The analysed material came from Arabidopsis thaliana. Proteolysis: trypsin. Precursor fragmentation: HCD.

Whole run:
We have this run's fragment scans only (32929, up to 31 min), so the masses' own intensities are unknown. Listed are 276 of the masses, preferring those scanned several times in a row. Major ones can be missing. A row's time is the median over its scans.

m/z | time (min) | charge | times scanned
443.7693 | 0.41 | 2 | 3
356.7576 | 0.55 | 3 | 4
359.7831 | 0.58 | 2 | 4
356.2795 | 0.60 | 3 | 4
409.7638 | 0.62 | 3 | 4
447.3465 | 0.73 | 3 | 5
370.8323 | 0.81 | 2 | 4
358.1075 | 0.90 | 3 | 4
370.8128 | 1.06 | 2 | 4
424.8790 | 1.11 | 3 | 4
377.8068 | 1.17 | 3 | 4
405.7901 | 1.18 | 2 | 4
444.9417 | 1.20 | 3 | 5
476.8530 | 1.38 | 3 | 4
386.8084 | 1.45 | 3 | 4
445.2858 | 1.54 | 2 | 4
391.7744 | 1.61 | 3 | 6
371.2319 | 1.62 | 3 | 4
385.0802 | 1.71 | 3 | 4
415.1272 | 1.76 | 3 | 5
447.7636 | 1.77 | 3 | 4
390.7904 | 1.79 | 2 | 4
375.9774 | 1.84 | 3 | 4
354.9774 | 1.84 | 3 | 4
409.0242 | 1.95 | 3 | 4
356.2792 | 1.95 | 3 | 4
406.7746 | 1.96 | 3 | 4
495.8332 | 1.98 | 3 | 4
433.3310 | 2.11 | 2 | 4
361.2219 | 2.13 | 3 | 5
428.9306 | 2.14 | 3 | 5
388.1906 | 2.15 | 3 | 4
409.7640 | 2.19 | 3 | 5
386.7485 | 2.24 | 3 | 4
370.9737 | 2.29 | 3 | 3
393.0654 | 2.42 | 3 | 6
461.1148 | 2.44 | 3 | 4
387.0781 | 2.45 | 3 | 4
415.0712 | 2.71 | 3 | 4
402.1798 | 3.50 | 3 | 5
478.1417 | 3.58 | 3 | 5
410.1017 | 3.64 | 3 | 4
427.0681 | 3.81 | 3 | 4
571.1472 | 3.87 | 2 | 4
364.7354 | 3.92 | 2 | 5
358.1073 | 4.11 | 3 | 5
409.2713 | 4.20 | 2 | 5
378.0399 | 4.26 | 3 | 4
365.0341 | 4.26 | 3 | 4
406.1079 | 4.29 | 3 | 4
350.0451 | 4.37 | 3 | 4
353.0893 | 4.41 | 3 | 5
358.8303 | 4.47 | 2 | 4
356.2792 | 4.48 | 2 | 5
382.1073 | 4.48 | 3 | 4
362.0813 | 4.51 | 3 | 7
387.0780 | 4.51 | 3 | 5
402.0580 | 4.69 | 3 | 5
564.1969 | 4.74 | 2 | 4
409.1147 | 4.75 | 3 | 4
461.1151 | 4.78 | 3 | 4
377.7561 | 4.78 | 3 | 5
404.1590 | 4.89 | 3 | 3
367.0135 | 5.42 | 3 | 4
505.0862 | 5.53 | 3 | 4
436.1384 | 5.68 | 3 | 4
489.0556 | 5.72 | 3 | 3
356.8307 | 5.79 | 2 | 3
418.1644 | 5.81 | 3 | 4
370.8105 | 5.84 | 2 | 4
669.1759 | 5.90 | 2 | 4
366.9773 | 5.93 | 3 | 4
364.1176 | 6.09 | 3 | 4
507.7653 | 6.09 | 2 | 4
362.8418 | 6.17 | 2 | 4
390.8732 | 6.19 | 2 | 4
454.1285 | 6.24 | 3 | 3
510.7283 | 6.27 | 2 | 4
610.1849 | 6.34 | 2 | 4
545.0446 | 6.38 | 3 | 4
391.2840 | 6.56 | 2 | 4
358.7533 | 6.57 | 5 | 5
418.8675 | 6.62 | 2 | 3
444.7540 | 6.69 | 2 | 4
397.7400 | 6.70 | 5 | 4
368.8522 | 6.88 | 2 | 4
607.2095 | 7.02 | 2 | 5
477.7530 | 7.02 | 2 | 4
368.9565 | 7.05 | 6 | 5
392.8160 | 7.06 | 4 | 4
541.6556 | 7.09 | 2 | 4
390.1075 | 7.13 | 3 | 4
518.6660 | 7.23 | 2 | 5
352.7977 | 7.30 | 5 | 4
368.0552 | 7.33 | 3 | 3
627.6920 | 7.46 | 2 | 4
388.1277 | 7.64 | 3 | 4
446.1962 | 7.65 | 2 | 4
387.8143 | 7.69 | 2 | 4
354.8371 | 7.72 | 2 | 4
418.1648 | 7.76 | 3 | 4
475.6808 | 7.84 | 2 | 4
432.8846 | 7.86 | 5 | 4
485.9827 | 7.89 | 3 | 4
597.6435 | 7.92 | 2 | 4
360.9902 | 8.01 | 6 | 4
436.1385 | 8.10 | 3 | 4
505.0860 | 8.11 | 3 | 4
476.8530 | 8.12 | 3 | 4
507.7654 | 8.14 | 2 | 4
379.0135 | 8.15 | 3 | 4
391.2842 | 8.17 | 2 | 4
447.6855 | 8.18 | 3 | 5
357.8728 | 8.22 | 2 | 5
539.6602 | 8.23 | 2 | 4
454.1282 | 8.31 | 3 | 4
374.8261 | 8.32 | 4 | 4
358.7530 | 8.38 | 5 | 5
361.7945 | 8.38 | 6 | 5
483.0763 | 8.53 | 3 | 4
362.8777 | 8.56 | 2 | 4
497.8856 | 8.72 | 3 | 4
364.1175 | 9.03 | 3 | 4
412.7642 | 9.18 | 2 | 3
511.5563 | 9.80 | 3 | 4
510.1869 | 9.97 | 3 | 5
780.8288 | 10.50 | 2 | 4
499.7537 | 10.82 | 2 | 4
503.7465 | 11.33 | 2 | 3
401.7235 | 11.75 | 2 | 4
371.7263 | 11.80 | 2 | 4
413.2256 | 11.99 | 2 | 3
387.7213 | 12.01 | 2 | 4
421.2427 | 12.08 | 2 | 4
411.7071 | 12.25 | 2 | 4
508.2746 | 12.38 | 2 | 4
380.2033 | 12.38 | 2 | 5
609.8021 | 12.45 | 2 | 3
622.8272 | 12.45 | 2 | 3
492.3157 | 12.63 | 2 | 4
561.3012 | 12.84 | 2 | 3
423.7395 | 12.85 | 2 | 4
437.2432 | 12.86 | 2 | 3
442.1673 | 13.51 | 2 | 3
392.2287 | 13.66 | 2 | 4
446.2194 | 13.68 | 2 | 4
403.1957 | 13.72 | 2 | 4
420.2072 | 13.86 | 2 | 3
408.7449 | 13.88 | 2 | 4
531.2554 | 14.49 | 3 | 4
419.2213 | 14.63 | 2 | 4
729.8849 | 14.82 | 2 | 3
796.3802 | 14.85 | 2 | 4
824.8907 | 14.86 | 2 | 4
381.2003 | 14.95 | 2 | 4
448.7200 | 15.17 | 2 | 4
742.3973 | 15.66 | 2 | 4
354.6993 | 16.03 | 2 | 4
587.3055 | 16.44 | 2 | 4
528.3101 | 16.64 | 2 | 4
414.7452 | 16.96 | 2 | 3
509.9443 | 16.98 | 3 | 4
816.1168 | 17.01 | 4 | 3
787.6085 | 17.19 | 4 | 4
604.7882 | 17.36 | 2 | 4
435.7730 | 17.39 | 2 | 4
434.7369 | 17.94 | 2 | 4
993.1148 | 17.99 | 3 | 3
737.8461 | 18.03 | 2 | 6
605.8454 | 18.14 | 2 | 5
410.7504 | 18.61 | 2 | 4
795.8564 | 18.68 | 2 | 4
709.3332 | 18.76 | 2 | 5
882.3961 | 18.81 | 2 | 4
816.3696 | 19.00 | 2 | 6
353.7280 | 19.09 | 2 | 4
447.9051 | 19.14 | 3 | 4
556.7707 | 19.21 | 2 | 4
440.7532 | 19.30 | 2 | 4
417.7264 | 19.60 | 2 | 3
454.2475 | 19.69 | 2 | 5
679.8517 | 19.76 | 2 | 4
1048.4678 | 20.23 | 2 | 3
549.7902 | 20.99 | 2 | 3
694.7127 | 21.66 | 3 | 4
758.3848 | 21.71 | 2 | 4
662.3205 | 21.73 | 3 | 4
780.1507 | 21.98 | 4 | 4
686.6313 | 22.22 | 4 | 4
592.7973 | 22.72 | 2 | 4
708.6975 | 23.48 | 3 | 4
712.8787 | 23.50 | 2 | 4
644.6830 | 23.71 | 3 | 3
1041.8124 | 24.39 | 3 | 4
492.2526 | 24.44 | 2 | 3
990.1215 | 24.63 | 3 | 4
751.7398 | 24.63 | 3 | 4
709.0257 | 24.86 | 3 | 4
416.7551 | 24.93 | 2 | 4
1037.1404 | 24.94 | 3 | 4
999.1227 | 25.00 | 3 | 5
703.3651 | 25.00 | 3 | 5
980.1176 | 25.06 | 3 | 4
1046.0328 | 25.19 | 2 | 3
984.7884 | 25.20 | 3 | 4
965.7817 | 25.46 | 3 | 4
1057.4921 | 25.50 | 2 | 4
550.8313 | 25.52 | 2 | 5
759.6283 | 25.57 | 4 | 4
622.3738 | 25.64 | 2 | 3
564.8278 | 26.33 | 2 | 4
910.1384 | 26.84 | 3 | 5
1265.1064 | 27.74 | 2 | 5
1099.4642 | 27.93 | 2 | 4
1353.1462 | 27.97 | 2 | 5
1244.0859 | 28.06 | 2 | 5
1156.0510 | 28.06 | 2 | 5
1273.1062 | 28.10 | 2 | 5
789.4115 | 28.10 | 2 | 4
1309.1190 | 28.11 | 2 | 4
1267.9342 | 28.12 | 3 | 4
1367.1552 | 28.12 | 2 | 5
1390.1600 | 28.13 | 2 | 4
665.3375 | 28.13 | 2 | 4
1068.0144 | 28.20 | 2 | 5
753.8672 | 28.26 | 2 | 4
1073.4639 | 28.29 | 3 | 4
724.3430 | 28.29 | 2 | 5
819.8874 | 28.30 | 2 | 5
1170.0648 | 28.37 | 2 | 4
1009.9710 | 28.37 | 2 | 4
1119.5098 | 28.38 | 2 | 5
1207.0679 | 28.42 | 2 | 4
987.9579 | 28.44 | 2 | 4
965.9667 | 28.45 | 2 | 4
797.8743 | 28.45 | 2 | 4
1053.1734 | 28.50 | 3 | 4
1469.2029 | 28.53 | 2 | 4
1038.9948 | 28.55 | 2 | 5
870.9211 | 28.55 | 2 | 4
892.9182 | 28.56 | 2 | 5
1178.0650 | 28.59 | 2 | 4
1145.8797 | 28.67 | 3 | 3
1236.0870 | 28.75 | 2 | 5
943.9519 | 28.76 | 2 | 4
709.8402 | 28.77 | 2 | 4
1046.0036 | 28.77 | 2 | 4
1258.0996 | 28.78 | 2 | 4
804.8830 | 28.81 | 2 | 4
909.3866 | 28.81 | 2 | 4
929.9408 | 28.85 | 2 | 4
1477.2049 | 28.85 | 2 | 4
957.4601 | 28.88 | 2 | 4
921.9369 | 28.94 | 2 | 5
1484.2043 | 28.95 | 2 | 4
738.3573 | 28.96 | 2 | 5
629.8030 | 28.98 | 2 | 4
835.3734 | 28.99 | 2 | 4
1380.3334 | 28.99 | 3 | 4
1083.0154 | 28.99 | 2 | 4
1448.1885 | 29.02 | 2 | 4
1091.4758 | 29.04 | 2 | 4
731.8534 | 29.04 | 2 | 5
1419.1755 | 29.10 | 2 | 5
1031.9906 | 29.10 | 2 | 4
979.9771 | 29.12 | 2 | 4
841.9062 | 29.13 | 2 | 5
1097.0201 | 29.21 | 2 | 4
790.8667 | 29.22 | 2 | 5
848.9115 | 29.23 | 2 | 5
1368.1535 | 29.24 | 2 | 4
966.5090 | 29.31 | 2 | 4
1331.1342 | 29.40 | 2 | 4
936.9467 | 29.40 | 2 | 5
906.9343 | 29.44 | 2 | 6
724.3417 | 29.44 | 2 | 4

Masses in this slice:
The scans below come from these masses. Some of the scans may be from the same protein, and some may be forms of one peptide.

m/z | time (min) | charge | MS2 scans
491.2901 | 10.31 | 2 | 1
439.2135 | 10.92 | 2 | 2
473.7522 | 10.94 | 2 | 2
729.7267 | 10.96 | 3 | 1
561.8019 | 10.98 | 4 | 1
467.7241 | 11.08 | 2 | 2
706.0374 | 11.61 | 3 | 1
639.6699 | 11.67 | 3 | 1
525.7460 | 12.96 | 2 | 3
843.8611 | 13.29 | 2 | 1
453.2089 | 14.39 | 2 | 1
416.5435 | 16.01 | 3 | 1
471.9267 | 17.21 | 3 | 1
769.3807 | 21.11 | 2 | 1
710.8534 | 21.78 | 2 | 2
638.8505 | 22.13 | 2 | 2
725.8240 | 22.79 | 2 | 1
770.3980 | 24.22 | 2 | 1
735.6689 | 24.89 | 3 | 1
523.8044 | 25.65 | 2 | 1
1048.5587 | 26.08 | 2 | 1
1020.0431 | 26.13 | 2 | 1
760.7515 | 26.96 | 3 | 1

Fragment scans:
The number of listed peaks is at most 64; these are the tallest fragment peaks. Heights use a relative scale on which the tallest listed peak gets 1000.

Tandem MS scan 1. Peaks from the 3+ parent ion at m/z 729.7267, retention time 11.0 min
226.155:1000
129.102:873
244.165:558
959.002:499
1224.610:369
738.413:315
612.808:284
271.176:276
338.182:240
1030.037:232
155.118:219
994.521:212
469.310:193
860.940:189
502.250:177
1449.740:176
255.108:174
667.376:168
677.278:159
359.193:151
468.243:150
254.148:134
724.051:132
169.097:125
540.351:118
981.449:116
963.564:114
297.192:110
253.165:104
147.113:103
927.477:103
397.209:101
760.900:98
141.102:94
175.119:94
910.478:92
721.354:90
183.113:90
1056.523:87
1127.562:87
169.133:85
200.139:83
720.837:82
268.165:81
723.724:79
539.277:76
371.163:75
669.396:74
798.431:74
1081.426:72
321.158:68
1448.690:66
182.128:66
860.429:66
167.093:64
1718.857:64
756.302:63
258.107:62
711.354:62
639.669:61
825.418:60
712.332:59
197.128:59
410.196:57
Assignment: KAAPVAEAPKPAEEEEAPKPK
Certainty: 0.99
Peak identities:
129.102: y1-H2O
141.102: internal-AP-CO
147.113: y1
169.097: internal-AP
169.133: internal-PV-CO
182.128: b2-H2O
183.113: b2-NH3
197.128: internal-PV
200.139: b2
226.155: y2-H2O
244.165: y2
253.165: b3-H2O
254.148: b3-NH3
268.165: internal-APV
271.176: b3
297.192: internal-APK
397.209: internal-PVAE
468.243: internal-PVAEA
469.310: y4
540.351: y5
612.808: y11^2+
639.669: y18^3+
667.376: b7
669.396: y6
723.724: precursor-H2O^3+
724.051: precursor-NH3^3+
738.413: b8
760.900: y14^2+
798.431: y7
825.418: y15^2+
860.940: y16^2+
910.478: y17^2+
927.477: y8
959.002: y18^2+
963.564: b10
994.521: y19^2+
1030.037: y20^2+
1056.523: y9
1127.562: y10
1224.610: y11
1449.740: y13
1718.857: b17

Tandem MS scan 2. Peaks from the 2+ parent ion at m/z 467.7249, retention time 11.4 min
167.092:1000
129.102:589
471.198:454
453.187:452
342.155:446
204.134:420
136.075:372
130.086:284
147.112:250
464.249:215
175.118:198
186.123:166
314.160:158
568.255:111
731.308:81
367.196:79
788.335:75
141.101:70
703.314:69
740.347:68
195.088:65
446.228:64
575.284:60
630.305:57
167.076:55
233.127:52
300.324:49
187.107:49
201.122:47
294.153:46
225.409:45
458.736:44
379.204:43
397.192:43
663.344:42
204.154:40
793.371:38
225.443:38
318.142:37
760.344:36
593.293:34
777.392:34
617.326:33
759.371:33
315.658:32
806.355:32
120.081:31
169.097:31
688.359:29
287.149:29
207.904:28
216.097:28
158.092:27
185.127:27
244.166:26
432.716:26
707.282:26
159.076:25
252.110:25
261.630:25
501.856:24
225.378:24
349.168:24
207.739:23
Assignment: H[+57.0215]FEPYGK
Certainty: 0.50
Runners-up: [+57.0215]-HFEPYGK - 0.40
Peak identities, assuming the first:
120.081: Imm-F
129.102: y1-H2O
130.086: y1-NH3
136.075: Imm-Y
147.112: y1
167.092: a1
186.123: y2-H2O
187.107: y2-NH3
204.134: y2
314.160: a2
318.142: internal-PYG
342.155: b2
367.196: y3
453.187: b3-H2O
464.249: y4
471.198: b3
568.255: b4
575.284: y5-H2O
593.293: y5
703.314: a5
731.308: b5
760.344: a6
788.335: b6

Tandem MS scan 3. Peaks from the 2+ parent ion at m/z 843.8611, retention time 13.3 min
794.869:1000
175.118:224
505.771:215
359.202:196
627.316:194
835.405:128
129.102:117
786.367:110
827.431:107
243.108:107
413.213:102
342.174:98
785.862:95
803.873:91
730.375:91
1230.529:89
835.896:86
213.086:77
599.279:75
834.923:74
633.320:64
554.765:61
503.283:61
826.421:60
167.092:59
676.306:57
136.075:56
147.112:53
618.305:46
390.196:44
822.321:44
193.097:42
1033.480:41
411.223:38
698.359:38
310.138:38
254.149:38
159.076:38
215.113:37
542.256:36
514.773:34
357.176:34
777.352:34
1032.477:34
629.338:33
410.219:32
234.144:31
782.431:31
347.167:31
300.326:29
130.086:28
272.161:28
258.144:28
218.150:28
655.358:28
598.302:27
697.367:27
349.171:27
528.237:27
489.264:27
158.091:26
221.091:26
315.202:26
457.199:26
Assignment: GYDGADSPIRES[+79.9663]PSR
Certainty: 0.35
Runners-up: GYDGADSPLRES[+79.9663]PSR - 0.35; other - 0.30
Peak identities, assuming the first:
136.075: Imm-Y
158.091: y1-NH3
175.118: y1
193.097: a2
221.091: b2
342.174: y3-NH3
359.202: y3
505.771: y9-H3PO4^2+
554.765: y9^2+
627.316: y12-H3PO4^2+
676.306: y12^2+
794.869: precursor-H3PO4^2+
1032.477: b10
1033.480: b10 iso1
1230.529: b12-H3PO4

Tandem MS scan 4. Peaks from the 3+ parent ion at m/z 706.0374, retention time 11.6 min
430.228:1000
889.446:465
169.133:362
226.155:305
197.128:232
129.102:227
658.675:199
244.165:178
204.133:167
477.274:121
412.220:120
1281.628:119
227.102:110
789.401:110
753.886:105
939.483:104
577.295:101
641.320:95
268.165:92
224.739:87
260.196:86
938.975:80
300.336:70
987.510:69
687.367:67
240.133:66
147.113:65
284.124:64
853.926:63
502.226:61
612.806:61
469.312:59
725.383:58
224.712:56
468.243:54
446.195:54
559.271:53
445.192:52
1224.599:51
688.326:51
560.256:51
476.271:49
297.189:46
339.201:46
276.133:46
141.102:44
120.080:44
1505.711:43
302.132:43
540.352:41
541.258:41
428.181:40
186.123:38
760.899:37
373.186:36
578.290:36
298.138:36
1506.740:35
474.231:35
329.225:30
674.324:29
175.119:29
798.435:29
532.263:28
Against scan 1, this peptide measures about 71.07 Da lighter. Shared peaks include that scan's y1, y2, y4, y5, y7, y11, y11^2+ and y14^2+.
Assignment: AAPVAE[+57.0215]APKPAEEEEAPKPK
Certainty: 0.65
Runners-up: AAPVAEAPKPAE[+57.0215]EEEAPKPK - 0.05; AAPVAEAPKPAEE[+57.0215]EEAPKPK - 0.05; other - 0.25
Peak identities, assuming the first:
129.102: y1-H2O
147.113: y1
226.155: y2-H2O
240.133: b3
244.165: y2
268.165: internal-APV
297.189: internal-APK
298.138: internal-PAE
339.201: b4
469.312: y4
540.352: y5
578.290: b6-H2O
612.806: y11^2+
658.675: y18^3+
725.383: y13^2+
760.899: y14^2+
798.435: y7
853.926: y15^2+
889.446: y16^2+
938.975: y17^2+
939.483: y17^2+ iso1
987.510: y18^2+
1224.599: y11

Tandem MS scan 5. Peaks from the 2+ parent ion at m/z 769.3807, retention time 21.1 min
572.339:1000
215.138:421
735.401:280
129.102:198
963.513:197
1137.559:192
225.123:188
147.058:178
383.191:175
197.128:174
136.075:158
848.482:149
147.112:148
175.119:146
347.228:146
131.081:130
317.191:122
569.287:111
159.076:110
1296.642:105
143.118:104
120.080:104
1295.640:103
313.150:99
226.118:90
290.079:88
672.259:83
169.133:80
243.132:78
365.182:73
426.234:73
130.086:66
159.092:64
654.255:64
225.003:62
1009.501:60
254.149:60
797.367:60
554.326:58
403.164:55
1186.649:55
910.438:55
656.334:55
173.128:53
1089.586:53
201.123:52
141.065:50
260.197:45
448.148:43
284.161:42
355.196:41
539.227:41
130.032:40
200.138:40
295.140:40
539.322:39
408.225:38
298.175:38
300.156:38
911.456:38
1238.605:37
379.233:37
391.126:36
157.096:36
Assignment: ELGTC[+71.0371]DLYPQSLK
Certainty: 0.90
Peak identities:
129.102: y1-H2O
130.086: y1-NH3
131.081: internal-GT-CO
136.075: Imm-Y
141.065: internal-GT-H2O
147.112: y1
159.076: internal-GT
173.128: internal-SL-CO
201.123: internal-SL
215.138: a2
225.123: b2-H2O
226.118: internal-PQ
243.132: b2
260.197: y2
290.079: internal-C[+71.0371]D
295.140: internal-PQS-H2O
300.156: b3
313.150: internal-PQS
347.228: y3
383.191: b4-H2O
391.126: internal-TC[+71.0371]D
403.164: internal-C[+71.0371]DL
426.234: internal-PQSL
448.148: internal-GTC[+71.0371]D
554.326: y5-H2O
569.287: y9^2+
572.339: y5
672.259: b6-H2O
735.401: y6
848.482: y7
963.513: y8
1137.559: y9
1238.605: y10
1295.640: y11
1296.642: y11 iso1

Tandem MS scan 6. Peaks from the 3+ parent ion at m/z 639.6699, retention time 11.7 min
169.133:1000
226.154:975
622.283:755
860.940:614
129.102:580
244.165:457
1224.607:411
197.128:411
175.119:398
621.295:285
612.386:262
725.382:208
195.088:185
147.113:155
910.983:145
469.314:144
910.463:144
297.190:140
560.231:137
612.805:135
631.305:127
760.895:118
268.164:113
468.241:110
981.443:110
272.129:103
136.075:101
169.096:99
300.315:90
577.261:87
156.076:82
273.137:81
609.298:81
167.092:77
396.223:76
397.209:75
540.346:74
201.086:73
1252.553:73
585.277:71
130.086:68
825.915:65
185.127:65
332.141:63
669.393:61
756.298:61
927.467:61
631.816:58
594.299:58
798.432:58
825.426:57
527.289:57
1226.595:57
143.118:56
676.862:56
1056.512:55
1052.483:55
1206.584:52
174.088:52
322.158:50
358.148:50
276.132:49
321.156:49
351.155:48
Relative to scan 1, this peptide measures about 270.17 Da lighter. Recurring here: that scan's y8, y9, y11, y11^2+, y14^2+, y15^2+, y16^2+ and y17^2+. Moved by the same mass: that scan's b7 to 397.209 (b4 here), b8 to 468.241 (b5 here).
Assignment: PVAEAPKPAEEEEAPKPK
Certainty: 0.99
Peak identities:
129.102: y1-H2O
130.086: y1-NH3
147.113: y1
169.096: internal-AP
169.133: a2
197.128: b2
201.086: internal-AE
226.154: y2-H2O
244.165: y2
268.164: b3
297.190: internal-APK
397.209: b4
468.241: b5
469.314: y4
540.346: y5
612.805: y11^2+
669.393: y6
676.862: y12^2+
725.382: y13^2+
760.895: y14^2+
798.432: y7
825.426: y15^2+
860.940: y16^2+
910.463: y17^2+
927.467: y8
1056.512: y9
1206.584: y11-H2O
1224.607: y11

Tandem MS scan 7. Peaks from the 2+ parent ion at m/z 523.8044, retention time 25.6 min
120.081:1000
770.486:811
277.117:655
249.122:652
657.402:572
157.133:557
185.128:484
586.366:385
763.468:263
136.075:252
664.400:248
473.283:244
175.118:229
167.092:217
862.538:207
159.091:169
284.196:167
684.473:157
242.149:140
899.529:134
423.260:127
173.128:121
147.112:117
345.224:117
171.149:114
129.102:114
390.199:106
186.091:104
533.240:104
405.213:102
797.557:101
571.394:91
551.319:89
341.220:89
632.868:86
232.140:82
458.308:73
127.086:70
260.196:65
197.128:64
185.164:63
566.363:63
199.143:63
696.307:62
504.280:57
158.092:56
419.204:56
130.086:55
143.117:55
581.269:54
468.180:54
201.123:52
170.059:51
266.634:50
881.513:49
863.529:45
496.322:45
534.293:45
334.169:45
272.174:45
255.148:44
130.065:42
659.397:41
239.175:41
Assignment: no peptide assigned

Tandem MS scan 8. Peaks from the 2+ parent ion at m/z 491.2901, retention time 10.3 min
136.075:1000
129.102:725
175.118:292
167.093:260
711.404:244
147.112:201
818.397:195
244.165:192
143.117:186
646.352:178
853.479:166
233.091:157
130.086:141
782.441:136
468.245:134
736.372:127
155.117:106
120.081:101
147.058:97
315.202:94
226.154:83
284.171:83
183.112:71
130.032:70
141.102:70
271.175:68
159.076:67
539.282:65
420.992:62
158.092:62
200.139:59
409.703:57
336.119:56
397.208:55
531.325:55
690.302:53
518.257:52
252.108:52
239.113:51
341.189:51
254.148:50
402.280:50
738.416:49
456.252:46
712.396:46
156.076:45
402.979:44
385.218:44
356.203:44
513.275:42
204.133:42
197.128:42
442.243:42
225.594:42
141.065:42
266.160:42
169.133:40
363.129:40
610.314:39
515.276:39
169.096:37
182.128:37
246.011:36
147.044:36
Against scan 1, the neutral mass is about 1205.59 Da lighter. Recurring here: scan 1's b2, b3, b8, y1 and y2. Moved by the same mass, divided by the ion's charge: that scan's y18^2+ to 356.203 (y7^2+ here).
Assignment: KAAPVAEAPK
Certainty: 0.99
Peak identities:
129.102: y1-H2O
130.086: y1-NH3
147.112: y1
182.128: b2-H2O
183.112: b2-NH3
200.139: b2
226.154: y2-H2O
244.165: y2
254.148: b3-NH3
271.175: b3
315.202: y3
356.203: y7^2+
397.208: internal-PVAE
468.245: internal-PVAEA
515.276: y5
711.404: y7
738.416: b8
782.441: y8
853.479: y9

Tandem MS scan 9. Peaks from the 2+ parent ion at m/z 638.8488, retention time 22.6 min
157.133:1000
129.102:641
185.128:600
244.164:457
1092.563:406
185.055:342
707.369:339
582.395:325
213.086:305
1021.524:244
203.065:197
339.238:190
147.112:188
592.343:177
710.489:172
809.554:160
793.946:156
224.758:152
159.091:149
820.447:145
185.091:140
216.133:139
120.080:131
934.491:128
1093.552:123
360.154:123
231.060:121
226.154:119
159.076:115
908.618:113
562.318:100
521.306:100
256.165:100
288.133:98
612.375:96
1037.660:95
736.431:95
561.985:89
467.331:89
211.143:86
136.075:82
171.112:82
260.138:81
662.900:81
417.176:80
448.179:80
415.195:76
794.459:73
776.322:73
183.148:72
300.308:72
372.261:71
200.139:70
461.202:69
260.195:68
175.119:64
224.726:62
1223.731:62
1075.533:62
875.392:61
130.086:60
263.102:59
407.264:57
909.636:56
Assignment: AIASNIDANFLK
Certainty: 0.99
Peak identities:
120.080: Imm-F
129.102: y1-H2O
130.086: y1-NH3
147.112: y1
157.133: a2
185.128: b2
256.165: b3
260.195: y2
407.264: y3
448.179: internal-DANF
521.306: y4
592.343: y5
707.369: y6
820.447: y7
934.491: y8
1021.524: y9
1075.533: y10-NH3
1092.563: y10
Looks chimeric with: DDPDFTWEVVKPLKPK, 3+, precursor 638.67. Ions: b2 231.060, y2 244.164, y3 372.261, y5 582.395, y6 710.489, y7 809.554, y9 1037.660

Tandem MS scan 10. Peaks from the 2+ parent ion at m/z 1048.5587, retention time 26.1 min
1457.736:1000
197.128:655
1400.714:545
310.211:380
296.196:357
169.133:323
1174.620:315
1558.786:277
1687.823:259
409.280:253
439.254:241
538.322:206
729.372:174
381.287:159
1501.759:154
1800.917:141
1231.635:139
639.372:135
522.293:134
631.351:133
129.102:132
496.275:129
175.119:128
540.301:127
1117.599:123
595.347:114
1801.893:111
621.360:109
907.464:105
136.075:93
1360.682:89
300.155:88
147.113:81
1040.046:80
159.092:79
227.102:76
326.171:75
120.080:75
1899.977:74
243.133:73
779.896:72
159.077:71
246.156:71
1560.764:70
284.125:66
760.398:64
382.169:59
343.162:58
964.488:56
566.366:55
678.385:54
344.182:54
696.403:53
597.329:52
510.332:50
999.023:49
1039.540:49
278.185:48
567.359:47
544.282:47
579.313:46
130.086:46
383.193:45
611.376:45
Assignment: VPVLETPE[+57.0215]GPIFESNAIAR
Certainty: 0.70
Runners-up: other - 0.30
Peak identities:
120.080: Imm-F
169.133: a2
175.119: y1
197.128: b2
243.133: internal-LE
246.156: y2
278.185: b3-H2O
284.125: internal-PE[+57.0215]
296.196: b3
310.211: internal-PVL
326.171: internal-LET-H2O
344.182: internal-LET
381.287: a4
409.280: b4
439.254: internal-PVLE
538.322: b5
540.301: internal-PVLET
611.376: a6
621.360: b6-H2O
631.351: y6
639.372: b6
729.372: y13^2+
760.398: y7
779.896: y14^2+
907.464: y8
999.023: y18^2+
1039.540: precursor-H2O^2+
1040.046: precursor-NH3^2+
1117.599: y10
1174.620: y11
1360.682: y12
1457.736: y13
1558.786: y14
1687.823: y15
1800.917: y16
1899.977: y17

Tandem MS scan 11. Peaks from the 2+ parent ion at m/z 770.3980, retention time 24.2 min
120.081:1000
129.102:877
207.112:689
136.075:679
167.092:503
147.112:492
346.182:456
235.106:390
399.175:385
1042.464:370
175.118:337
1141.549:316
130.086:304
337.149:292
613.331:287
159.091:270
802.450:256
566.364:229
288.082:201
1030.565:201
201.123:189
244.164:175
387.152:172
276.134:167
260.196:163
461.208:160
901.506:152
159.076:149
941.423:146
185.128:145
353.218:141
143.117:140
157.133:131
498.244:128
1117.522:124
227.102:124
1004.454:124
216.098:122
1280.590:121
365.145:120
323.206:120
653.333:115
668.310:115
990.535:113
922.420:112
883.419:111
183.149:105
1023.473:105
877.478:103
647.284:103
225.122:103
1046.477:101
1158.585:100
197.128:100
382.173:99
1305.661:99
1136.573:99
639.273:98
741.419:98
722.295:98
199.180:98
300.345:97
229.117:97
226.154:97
Assignment: SFFQEVHELYIK
Certainty: 0.99
Peak identities:
120.081: Imm-F
129.102: y1-H2O
130.086: y1-NH3
136.075: Imm-Y
147.112: y1
207.112: a2
235.106: b2
260.196: y2
382.173: b3
639.273: b5
653.333: y10^2+
802.450: y6
901.506: y7
1004.454: b8
1030.565: y8
1117.522: b9
1158.585: y9
1280.590: b10
1305.661: y10

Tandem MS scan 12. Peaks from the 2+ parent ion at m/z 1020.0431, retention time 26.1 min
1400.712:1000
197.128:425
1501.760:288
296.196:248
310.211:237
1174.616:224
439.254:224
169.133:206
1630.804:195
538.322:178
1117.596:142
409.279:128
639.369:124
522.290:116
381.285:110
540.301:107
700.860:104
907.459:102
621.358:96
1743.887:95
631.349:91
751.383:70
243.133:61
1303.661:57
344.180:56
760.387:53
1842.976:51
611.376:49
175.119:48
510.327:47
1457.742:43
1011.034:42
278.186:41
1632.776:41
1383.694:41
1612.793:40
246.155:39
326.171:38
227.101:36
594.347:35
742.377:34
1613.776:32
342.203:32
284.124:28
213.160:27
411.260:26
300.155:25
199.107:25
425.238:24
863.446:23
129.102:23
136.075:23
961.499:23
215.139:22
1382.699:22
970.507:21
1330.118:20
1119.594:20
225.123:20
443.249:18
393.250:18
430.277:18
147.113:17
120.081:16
Assignment: VPVLETPEGPIFESNAIAR
Certainty: 0.99
Peak identities:
120.081: Imm-F
169.133: a2
175.119: y1
197.128: b2
199.107: internal-TP
213.160: internal-VL
215.139: internal-LE-CO
225.123: internal-LE-H2O
227.101: internal-PE
243.133: internal-LE
246.155: y2
278.186: b3-H2O
284.124: internal-PEG
296.196: b3
310.211: internal-PVL
326.171: internal-LET-H2O
342.203: internal-VLE
344.180: internal-LET
381.285: a4
409.279: b4
430.277: y4
439.254: internal-PVLE
443.249: internal-VLET
510.327: a5
538.322: b5
540.301: internal-PVLET
611.376: a6
621.358: b6-H2O
631.349: y6
639.369: b6
700.860: y13^2+
742.377: y7-H2O
751.383: y14^2+
760.387: y7
863.446: y16-H2O^2+
907.459: y8
961.499: y18-H2O^2+
970.507: y18^2+
1011.034: precursor-H2O^2+
1117.596: y10
1174.616: y11
1303.661: y12
1382.699: y13-H2O
1383.694: y13-NH3
1400.712: y13
1501.760: y14
1612.793: y15-H2O
1613.776: y15-NH3
1630.804: y15
1743.887: y16

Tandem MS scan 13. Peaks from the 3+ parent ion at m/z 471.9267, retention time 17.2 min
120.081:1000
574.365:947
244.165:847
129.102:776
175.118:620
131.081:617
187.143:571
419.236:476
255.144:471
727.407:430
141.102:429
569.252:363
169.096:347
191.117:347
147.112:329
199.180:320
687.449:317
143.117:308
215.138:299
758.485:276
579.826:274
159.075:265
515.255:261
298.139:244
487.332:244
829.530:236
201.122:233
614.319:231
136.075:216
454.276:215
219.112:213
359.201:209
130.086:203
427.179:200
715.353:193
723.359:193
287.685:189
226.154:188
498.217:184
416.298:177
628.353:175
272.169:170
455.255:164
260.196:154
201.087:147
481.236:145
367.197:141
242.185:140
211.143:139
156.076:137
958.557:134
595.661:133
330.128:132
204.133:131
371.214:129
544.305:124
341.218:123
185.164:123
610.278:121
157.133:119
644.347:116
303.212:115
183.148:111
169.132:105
Assignment: SAPAEEAAISALKR
Certainty: 0.99
Peak identities:
131.081: a2
159.075: b2
175.118: y1
287.685: y5^2+
298.139: internal-PAE
303.212: y2
330.128: internal-AEE
416.298: y3
419.236: y12^3+
427.179: internal-PAEE
487.332: y4
498.217: internal-PAEEA
544.305: y10^2+
569.252: internal-PAEEAA
574.365: y5
579.826: y11^2+
628.353: y12^2+
687.449: y6
758.485: y7
829.530: y8
958.557: y9

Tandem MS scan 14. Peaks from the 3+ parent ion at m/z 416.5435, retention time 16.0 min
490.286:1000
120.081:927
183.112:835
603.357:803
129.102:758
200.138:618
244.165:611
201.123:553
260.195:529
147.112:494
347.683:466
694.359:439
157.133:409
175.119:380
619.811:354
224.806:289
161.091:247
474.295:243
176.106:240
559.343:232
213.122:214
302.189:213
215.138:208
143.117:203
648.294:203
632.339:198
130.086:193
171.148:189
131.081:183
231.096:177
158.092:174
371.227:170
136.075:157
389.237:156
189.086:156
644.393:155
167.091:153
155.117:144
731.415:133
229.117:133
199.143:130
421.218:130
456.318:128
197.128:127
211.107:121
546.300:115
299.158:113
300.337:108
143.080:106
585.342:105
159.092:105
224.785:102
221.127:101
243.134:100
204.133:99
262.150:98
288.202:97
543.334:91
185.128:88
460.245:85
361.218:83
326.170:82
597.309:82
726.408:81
Assignment: FTSAFPH[+57.0215]VER
Certainty: 0.35
Runners-up: FTSAFPHVE[+57.0215]R - 0.35; other - 0.30
Peak identities, assuming the first:
120.081: Imm-F
158.092: y1-NH3
175.119: y1
221.127: a2
299.158: y4^2+
347.683: y5^2+
421.218: y6^2+
597.309: y4
694.359: y5

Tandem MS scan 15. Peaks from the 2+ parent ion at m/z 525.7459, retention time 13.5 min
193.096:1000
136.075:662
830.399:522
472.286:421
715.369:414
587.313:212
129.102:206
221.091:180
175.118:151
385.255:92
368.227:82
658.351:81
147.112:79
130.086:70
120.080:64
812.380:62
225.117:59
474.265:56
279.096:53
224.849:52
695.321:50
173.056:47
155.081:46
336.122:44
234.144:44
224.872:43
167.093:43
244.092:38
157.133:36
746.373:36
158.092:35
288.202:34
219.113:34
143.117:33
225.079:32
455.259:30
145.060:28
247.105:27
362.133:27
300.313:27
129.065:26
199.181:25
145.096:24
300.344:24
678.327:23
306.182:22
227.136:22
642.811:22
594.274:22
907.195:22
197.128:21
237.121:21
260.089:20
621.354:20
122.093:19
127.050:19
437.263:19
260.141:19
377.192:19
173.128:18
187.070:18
Assignment: GYDGADSPIR
Certainty: 0.50
Runners-up: GYDGADSPLR - 0.50
Peak identities, assuming the first:
129.065: internal-GA
136.075: Imm-Y
145.060: internal-DG-CO
158.092: y1-NH3
173.056: internal-DG
175.118: y1
187.070: internal-AD
193.096: a2
221.091: b2
244.092: internal-DGA
279.096: internal-YD
288.202: y2
336.122: b3
368.227: y3-NH3
385.255: y3
455.259: y4-NH3
472.286: y4
587.313: y5
658.351: y6
715.369: y7
812.380: y8-H2O
830.399: y8

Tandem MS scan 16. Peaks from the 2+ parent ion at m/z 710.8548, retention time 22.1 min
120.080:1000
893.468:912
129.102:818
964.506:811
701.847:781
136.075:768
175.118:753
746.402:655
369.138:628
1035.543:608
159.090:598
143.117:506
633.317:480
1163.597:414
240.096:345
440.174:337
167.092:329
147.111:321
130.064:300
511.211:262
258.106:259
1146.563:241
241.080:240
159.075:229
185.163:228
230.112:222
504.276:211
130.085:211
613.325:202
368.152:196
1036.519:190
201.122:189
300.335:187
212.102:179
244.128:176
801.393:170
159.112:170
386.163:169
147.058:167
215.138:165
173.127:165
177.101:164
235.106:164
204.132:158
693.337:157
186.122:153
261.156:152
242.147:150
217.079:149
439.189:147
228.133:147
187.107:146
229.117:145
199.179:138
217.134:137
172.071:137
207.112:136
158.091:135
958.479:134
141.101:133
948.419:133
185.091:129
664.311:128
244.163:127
Assignment: QEQAAFIEEISR
Certainty: 0.99
Peak identities:
120.080: Imm-F
158.091: y1-NH3
173.127: internal-IS-CO
175.118: y1
201.122: internal-IS
230.112: a2
240.096: b2-H2O
241.080: b2-NH3
258.106: b2
368.152: b3-H2O
369.138: b3-NH3
386.163: b3
439.189: b4-H2O
440.174: b4-NH3
504.276: y4
511.211: b5-NH3
633.317: y5
701.847: precursor-H2O^2+
746.402: y6
893.468: y7
964.506: y8
1035.543: y9
1146.563: y10-NH3
1163.597: y10

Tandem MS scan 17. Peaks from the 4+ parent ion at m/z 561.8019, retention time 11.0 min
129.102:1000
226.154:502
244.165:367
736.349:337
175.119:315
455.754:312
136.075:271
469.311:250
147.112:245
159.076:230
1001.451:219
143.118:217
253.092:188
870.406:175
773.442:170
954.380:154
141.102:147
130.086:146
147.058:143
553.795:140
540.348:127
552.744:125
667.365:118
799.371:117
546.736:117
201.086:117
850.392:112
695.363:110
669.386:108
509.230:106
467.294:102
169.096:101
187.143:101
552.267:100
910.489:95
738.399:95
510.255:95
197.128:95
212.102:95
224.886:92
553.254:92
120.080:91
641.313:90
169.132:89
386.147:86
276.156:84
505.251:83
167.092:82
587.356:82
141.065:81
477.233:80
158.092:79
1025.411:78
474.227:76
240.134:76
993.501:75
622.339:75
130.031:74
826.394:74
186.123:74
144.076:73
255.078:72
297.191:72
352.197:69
Assignment: KAAPVAEAPKPAEEE[+57.0215]EAPKPK
Certainty: 0.20
Runners-up: KAAPVAEAPKPAE[+57.0215]EEEAPKPK - 0.10; KAAPVAEAPKPAEE[+57.0215]EEAPKPK - 0.10; other - 0.60
Peak identities, assuming the first:
129.102: y1-H2O
130.086: y1-NH3
147.112: y1
226.154: y2-H2O
244.165: y2
467.294: b5
469.311: y4
540.348: y5
622.339: b13-NH3^2+
641.313: y11^2+
667.365: b7
669.386: y6
695.363: b14^2+
738.399: b8

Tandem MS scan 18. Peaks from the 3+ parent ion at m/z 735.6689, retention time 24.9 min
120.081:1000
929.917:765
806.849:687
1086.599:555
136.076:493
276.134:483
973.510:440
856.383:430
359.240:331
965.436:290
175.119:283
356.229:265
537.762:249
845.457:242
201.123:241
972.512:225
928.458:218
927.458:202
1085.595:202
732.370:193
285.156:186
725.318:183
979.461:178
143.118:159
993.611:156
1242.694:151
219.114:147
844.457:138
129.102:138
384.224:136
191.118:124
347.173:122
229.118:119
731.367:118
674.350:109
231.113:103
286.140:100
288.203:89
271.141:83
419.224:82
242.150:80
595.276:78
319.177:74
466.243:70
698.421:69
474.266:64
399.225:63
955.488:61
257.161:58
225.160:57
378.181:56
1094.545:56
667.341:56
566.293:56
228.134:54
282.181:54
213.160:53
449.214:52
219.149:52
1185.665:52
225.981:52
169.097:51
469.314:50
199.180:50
Assignment: AGFAFVYMEDERDAEDAIR
Certainty: 0.99
Peak identities:
120.081: Imm-F
136.076: Imm-Y
175.119: y1
191.118: internal-FA-CO
219.114: internal-FA
276.134: b3
288.203: y2
319.177: a4
347.173: b4
359.240: y3
474.266: y4
537.762: y9^2+
595.276: y10^2+
674.350: y6
725.318: y12^2+
806.849: y13^2+
856.383: y14^2+
927.458: y8-H2O
928.458: y8-H2O iso1
929.917: y15^2+
965.436: y16^2+

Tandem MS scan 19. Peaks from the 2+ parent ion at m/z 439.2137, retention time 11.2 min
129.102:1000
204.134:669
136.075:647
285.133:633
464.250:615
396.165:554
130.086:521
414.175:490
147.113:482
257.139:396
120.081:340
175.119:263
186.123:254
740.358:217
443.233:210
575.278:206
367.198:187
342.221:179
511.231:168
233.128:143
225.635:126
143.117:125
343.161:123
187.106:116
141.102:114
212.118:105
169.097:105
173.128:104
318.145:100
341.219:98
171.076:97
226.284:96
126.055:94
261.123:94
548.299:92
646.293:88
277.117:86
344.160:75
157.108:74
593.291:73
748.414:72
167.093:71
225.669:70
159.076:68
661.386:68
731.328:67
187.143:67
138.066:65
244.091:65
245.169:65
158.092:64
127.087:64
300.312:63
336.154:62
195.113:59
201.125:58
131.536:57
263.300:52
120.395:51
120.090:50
Assignment: HFEPYGK
Certainty: 0.99
Peak identities:
120.081: Imm-F
129.102: y1-H2O
130.086: y1-NH3
136.075: Imm-Y
147.113: y1
186.123: y2-H2O
187.106: y2-NH3
204.134: y2
233.128: internal-PY-CO
257.139: a2
261.123: internal-PY
277.117: internal-FE
285.133: b2
318.145: internal-PYG
367.198: y3
396.165: b3-H2O
414.175: b3
464.250: y4
511.231: b4
575.278: y5-H2O
593.291: y5
731.328: b6
740.358: y6

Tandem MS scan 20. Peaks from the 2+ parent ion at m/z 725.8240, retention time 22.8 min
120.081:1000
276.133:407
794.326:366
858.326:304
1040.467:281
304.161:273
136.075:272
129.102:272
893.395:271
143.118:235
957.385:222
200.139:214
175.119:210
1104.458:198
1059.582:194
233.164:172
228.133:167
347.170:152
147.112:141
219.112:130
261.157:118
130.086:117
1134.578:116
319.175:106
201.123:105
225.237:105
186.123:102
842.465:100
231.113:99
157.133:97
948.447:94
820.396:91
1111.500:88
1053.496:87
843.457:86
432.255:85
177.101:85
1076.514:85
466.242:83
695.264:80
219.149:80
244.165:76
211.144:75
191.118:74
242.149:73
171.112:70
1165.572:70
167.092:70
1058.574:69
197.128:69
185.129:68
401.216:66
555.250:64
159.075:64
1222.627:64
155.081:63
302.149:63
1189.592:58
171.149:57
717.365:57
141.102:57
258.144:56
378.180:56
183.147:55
Compared with scan 18, this peptide measures about 754.35 Da lighter. Shared peaks include scan 18's b3, b4 and y1.
Assignment: AGFAFVYM[+15.9949]EDER
Certainty: 0.90
Peak identities:
120.081: Imm-F
136.075: Imm-Y
175.119: y1
276.133: b3
304.161: y2
319.175: a4
347.170: b4
695.264: y5
794.326: y6-CH4SO
858.326: y6
893.395: y7-CH4SO
1040.467: y8-CH4SO
1104.458: y8
1111.500: y9-CH4SO

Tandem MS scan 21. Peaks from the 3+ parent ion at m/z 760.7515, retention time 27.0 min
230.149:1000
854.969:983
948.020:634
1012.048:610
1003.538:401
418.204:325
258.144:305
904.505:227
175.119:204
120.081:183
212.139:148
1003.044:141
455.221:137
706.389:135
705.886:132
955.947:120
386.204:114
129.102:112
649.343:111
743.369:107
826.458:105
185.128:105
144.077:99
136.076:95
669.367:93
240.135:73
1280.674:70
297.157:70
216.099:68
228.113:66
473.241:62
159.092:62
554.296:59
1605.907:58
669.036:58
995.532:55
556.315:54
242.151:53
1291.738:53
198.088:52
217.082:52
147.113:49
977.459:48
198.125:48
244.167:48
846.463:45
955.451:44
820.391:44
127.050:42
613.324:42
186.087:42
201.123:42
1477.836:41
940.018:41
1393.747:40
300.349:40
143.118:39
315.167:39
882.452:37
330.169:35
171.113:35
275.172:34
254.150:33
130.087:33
Assignment: [+57.0215]-SLQSVGQIIGEVLRPLDNER
Certainty: 0.65
Runners-up: other - 0.35
Peak identities:
143.118: internal-IG-CO
171.113: internal-IG
175.119: y1
186.087: internal-GQ
198.088: internal-QS-H2O
216.099: internal-QS
230.149: a2
240.135: b2-H2O
242.151: internal-LQ
258.144: b2
297.157: internal-QSV-H2O
315.167: internal-QSV
386.204: b3
418.204: y3
455.221: b4-H2O
554.296: b5-H2O
556.315: y9^2+
649.343: y11^2+
705.886: y12^2+
706.389: y12^2+ iso1
743.369: y6
826.458: y14^2+
846.463: y15-NH3^2+
854.969: y15^2+
904.505: y16^2+
948.020: y17^2+
995.532: y8-NH3
1003.044: y18-H2O^2+
1003.538: y18-NH3^2+
1012.048: y18^2+
1393.747: y12-NH3

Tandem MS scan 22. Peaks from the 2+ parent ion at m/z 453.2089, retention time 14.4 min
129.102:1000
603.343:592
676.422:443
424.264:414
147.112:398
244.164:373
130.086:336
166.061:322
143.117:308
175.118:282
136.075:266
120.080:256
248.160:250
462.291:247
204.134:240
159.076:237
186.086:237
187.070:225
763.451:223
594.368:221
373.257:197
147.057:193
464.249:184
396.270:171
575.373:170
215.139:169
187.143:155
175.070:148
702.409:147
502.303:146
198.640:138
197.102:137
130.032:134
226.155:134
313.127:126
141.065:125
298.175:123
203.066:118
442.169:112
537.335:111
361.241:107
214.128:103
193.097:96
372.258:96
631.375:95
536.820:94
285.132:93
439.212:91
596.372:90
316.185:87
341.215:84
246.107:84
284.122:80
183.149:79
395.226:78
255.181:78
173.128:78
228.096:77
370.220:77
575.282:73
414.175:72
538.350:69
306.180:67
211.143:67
Against scan 19, this peptide measures about 27.99 Da heavier. Recurring here: that scan's y1, y2 and y4. Shifted by that mass: scan 19's b2 to 313.127, b3 to 442.169.
Assignment: [+27.9949]-HFEPYGK
Certainty: 0.85
Runners-up: other - 0.15
Peak identities:
120.080: Imm-F
129.102: y1-H2O
130.086: y1-NH3
136.075: Imm-Y
147.112: y1
166.061: b1
204.134: y2
285.132: a2
313.127: b2
414.175: a3
442.169: b3
464.249: y4
575.282: y5-H2O

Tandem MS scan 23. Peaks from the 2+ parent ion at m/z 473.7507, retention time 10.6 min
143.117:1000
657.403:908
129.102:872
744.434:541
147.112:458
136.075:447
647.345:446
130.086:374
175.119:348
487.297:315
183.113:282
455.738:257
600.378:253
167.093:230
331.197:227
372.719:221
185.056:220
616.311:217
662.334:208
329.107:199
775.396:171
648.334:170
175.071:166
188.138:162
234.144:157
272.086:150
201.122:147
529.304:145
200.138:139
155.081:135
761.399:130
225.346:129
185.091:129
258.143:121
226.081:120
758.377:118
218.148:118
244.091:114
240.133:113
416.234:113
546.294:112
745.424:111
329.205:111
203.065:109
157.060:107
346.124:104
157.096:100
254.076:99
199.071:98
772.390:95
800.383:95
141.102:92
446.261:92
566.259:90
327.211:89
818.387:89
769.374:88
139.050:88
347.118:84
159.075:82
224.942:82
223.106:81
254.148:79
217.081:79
Assignment: [+27.9949]-SSSGLRPSK
Certainty: 0.85
Runners-up: other - 0.15
Peak identities:
129.102: y1-H2O
130.086: y1-NH3
147.112: y1
175.071: a2
185.056: b2-H2O
203.065: b2
234.144: y2
240.133: internal-SGL-H2O
258.143: internal-SGL
272.086: b3-H2O
327.211: internal-GLR
329.107: b4-H2O
329.205: y6^2+
331.197: y3
347.118: b4
372.719: y7^2+
416.234: y8^2+
487.297: y4
600.378: y5
616.311: b6
657.403: y6
744.434: y7
772.390: a8
800.383: b8

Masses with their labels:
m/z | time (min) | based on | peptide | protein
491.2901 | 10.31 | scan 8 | KAAPVAEAPK | At1g57720
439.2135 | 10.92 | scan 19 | HFEPYGK | RS41 (or a close relative)
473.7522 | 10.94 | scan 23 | [+27.9949]-SSSGLRPSK | RS41
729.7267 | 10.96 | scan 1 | KAAPVAEAPKPAEEEEAPKPK | At1g57720
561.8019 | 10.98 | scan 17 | KAAPVAEAPKPAEEE[+57.0215]EAPKPK (only a guess) | At1g57720, if the peptide is right
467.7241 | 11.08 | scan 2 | H[+57.0215]FEPYGK (site uncertain) | RS41 (or a close relative)
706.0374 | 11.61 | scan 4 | AAPVAE[+57.0215]APKPAEEEEAPKPK (uncertain) | At1g57720, if the peptide is right
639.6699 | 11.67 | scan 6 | PVAEAPKPAEEEEAPKPK | At1g57720
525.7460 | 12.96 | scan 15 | GYDGADSPIR (I or L uncertain) | RS41
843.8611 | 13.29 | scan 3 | GYDGADSPIRES[+79.9663]PSR (only a guess) | RS41, if the peptide is right
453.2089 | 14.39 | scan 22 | [+27.9949]-HFEPYGK | RS41 (or a close relative)
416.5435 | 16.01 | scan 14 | FTSAFPH[+57.0215]VER (only a guess) | At1g57720, if the peptide is right
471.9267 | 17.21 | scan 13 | SAPAEEAAISALKR | At1g57720
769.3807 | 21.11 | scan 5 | ELGTC[+71.0371]DLYPQSLK | At3g15980 (or a close relative)
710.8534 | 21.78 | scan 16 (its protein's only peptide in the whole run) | QEQAAFIEEISR | Putative serine protease-like protein (Q8RWB6) (rests on one peptide)
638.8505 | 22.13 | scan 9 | AIASNIDANFLK | RPT4A (or a close relative)
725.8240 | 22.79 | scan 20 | AGFAFVYM[+15.9949]EDER | RS41 (or a close relative)
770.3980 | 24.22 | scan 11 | SFFQEVHELYIK | hypothetical protein (A0A654ESB3)
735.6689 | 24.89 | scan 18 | AGFAFVYMEDERDAEDAIR | RS41 (or a close relative)
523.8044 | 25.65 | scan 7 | unknown | -
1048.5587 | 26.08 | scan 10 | VPVLETPE[+57.0215]GPIFESNAIAR (uncertain) | At1g57720, if the peptide is right
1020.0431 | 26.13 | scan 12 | VPVLETPEGPIFESNAIAR | At1g57720
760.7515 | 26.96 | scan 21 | [+57.0215]-SLQSVGQIIGEVLRPLDNER (uncertain) | RPT4A (or a close relative), if the peptide is right

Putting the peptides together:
- Scans 1, 6, 8, 12 and 13: 5 peptides of Probable elongation factor 1-gamma 2 (At1g57720, Q9FVT2). These scans cover residues 54-72, 123-136 and 232-252 of its 413 residues. Scans 4, 10, 14 and 17 may belong here too.
- Scans 2, 15, 18, 19, 20, 22 and 23: 5 peptides of Serine/arginine-rich splicing factor RS41 (RS41, P92966). These scans cover residues 35-53, 88-96, 116-122 and 336-345 of its 356 residues. 3 of the peptides could also come from a close relative. Scan 3 may belong here too.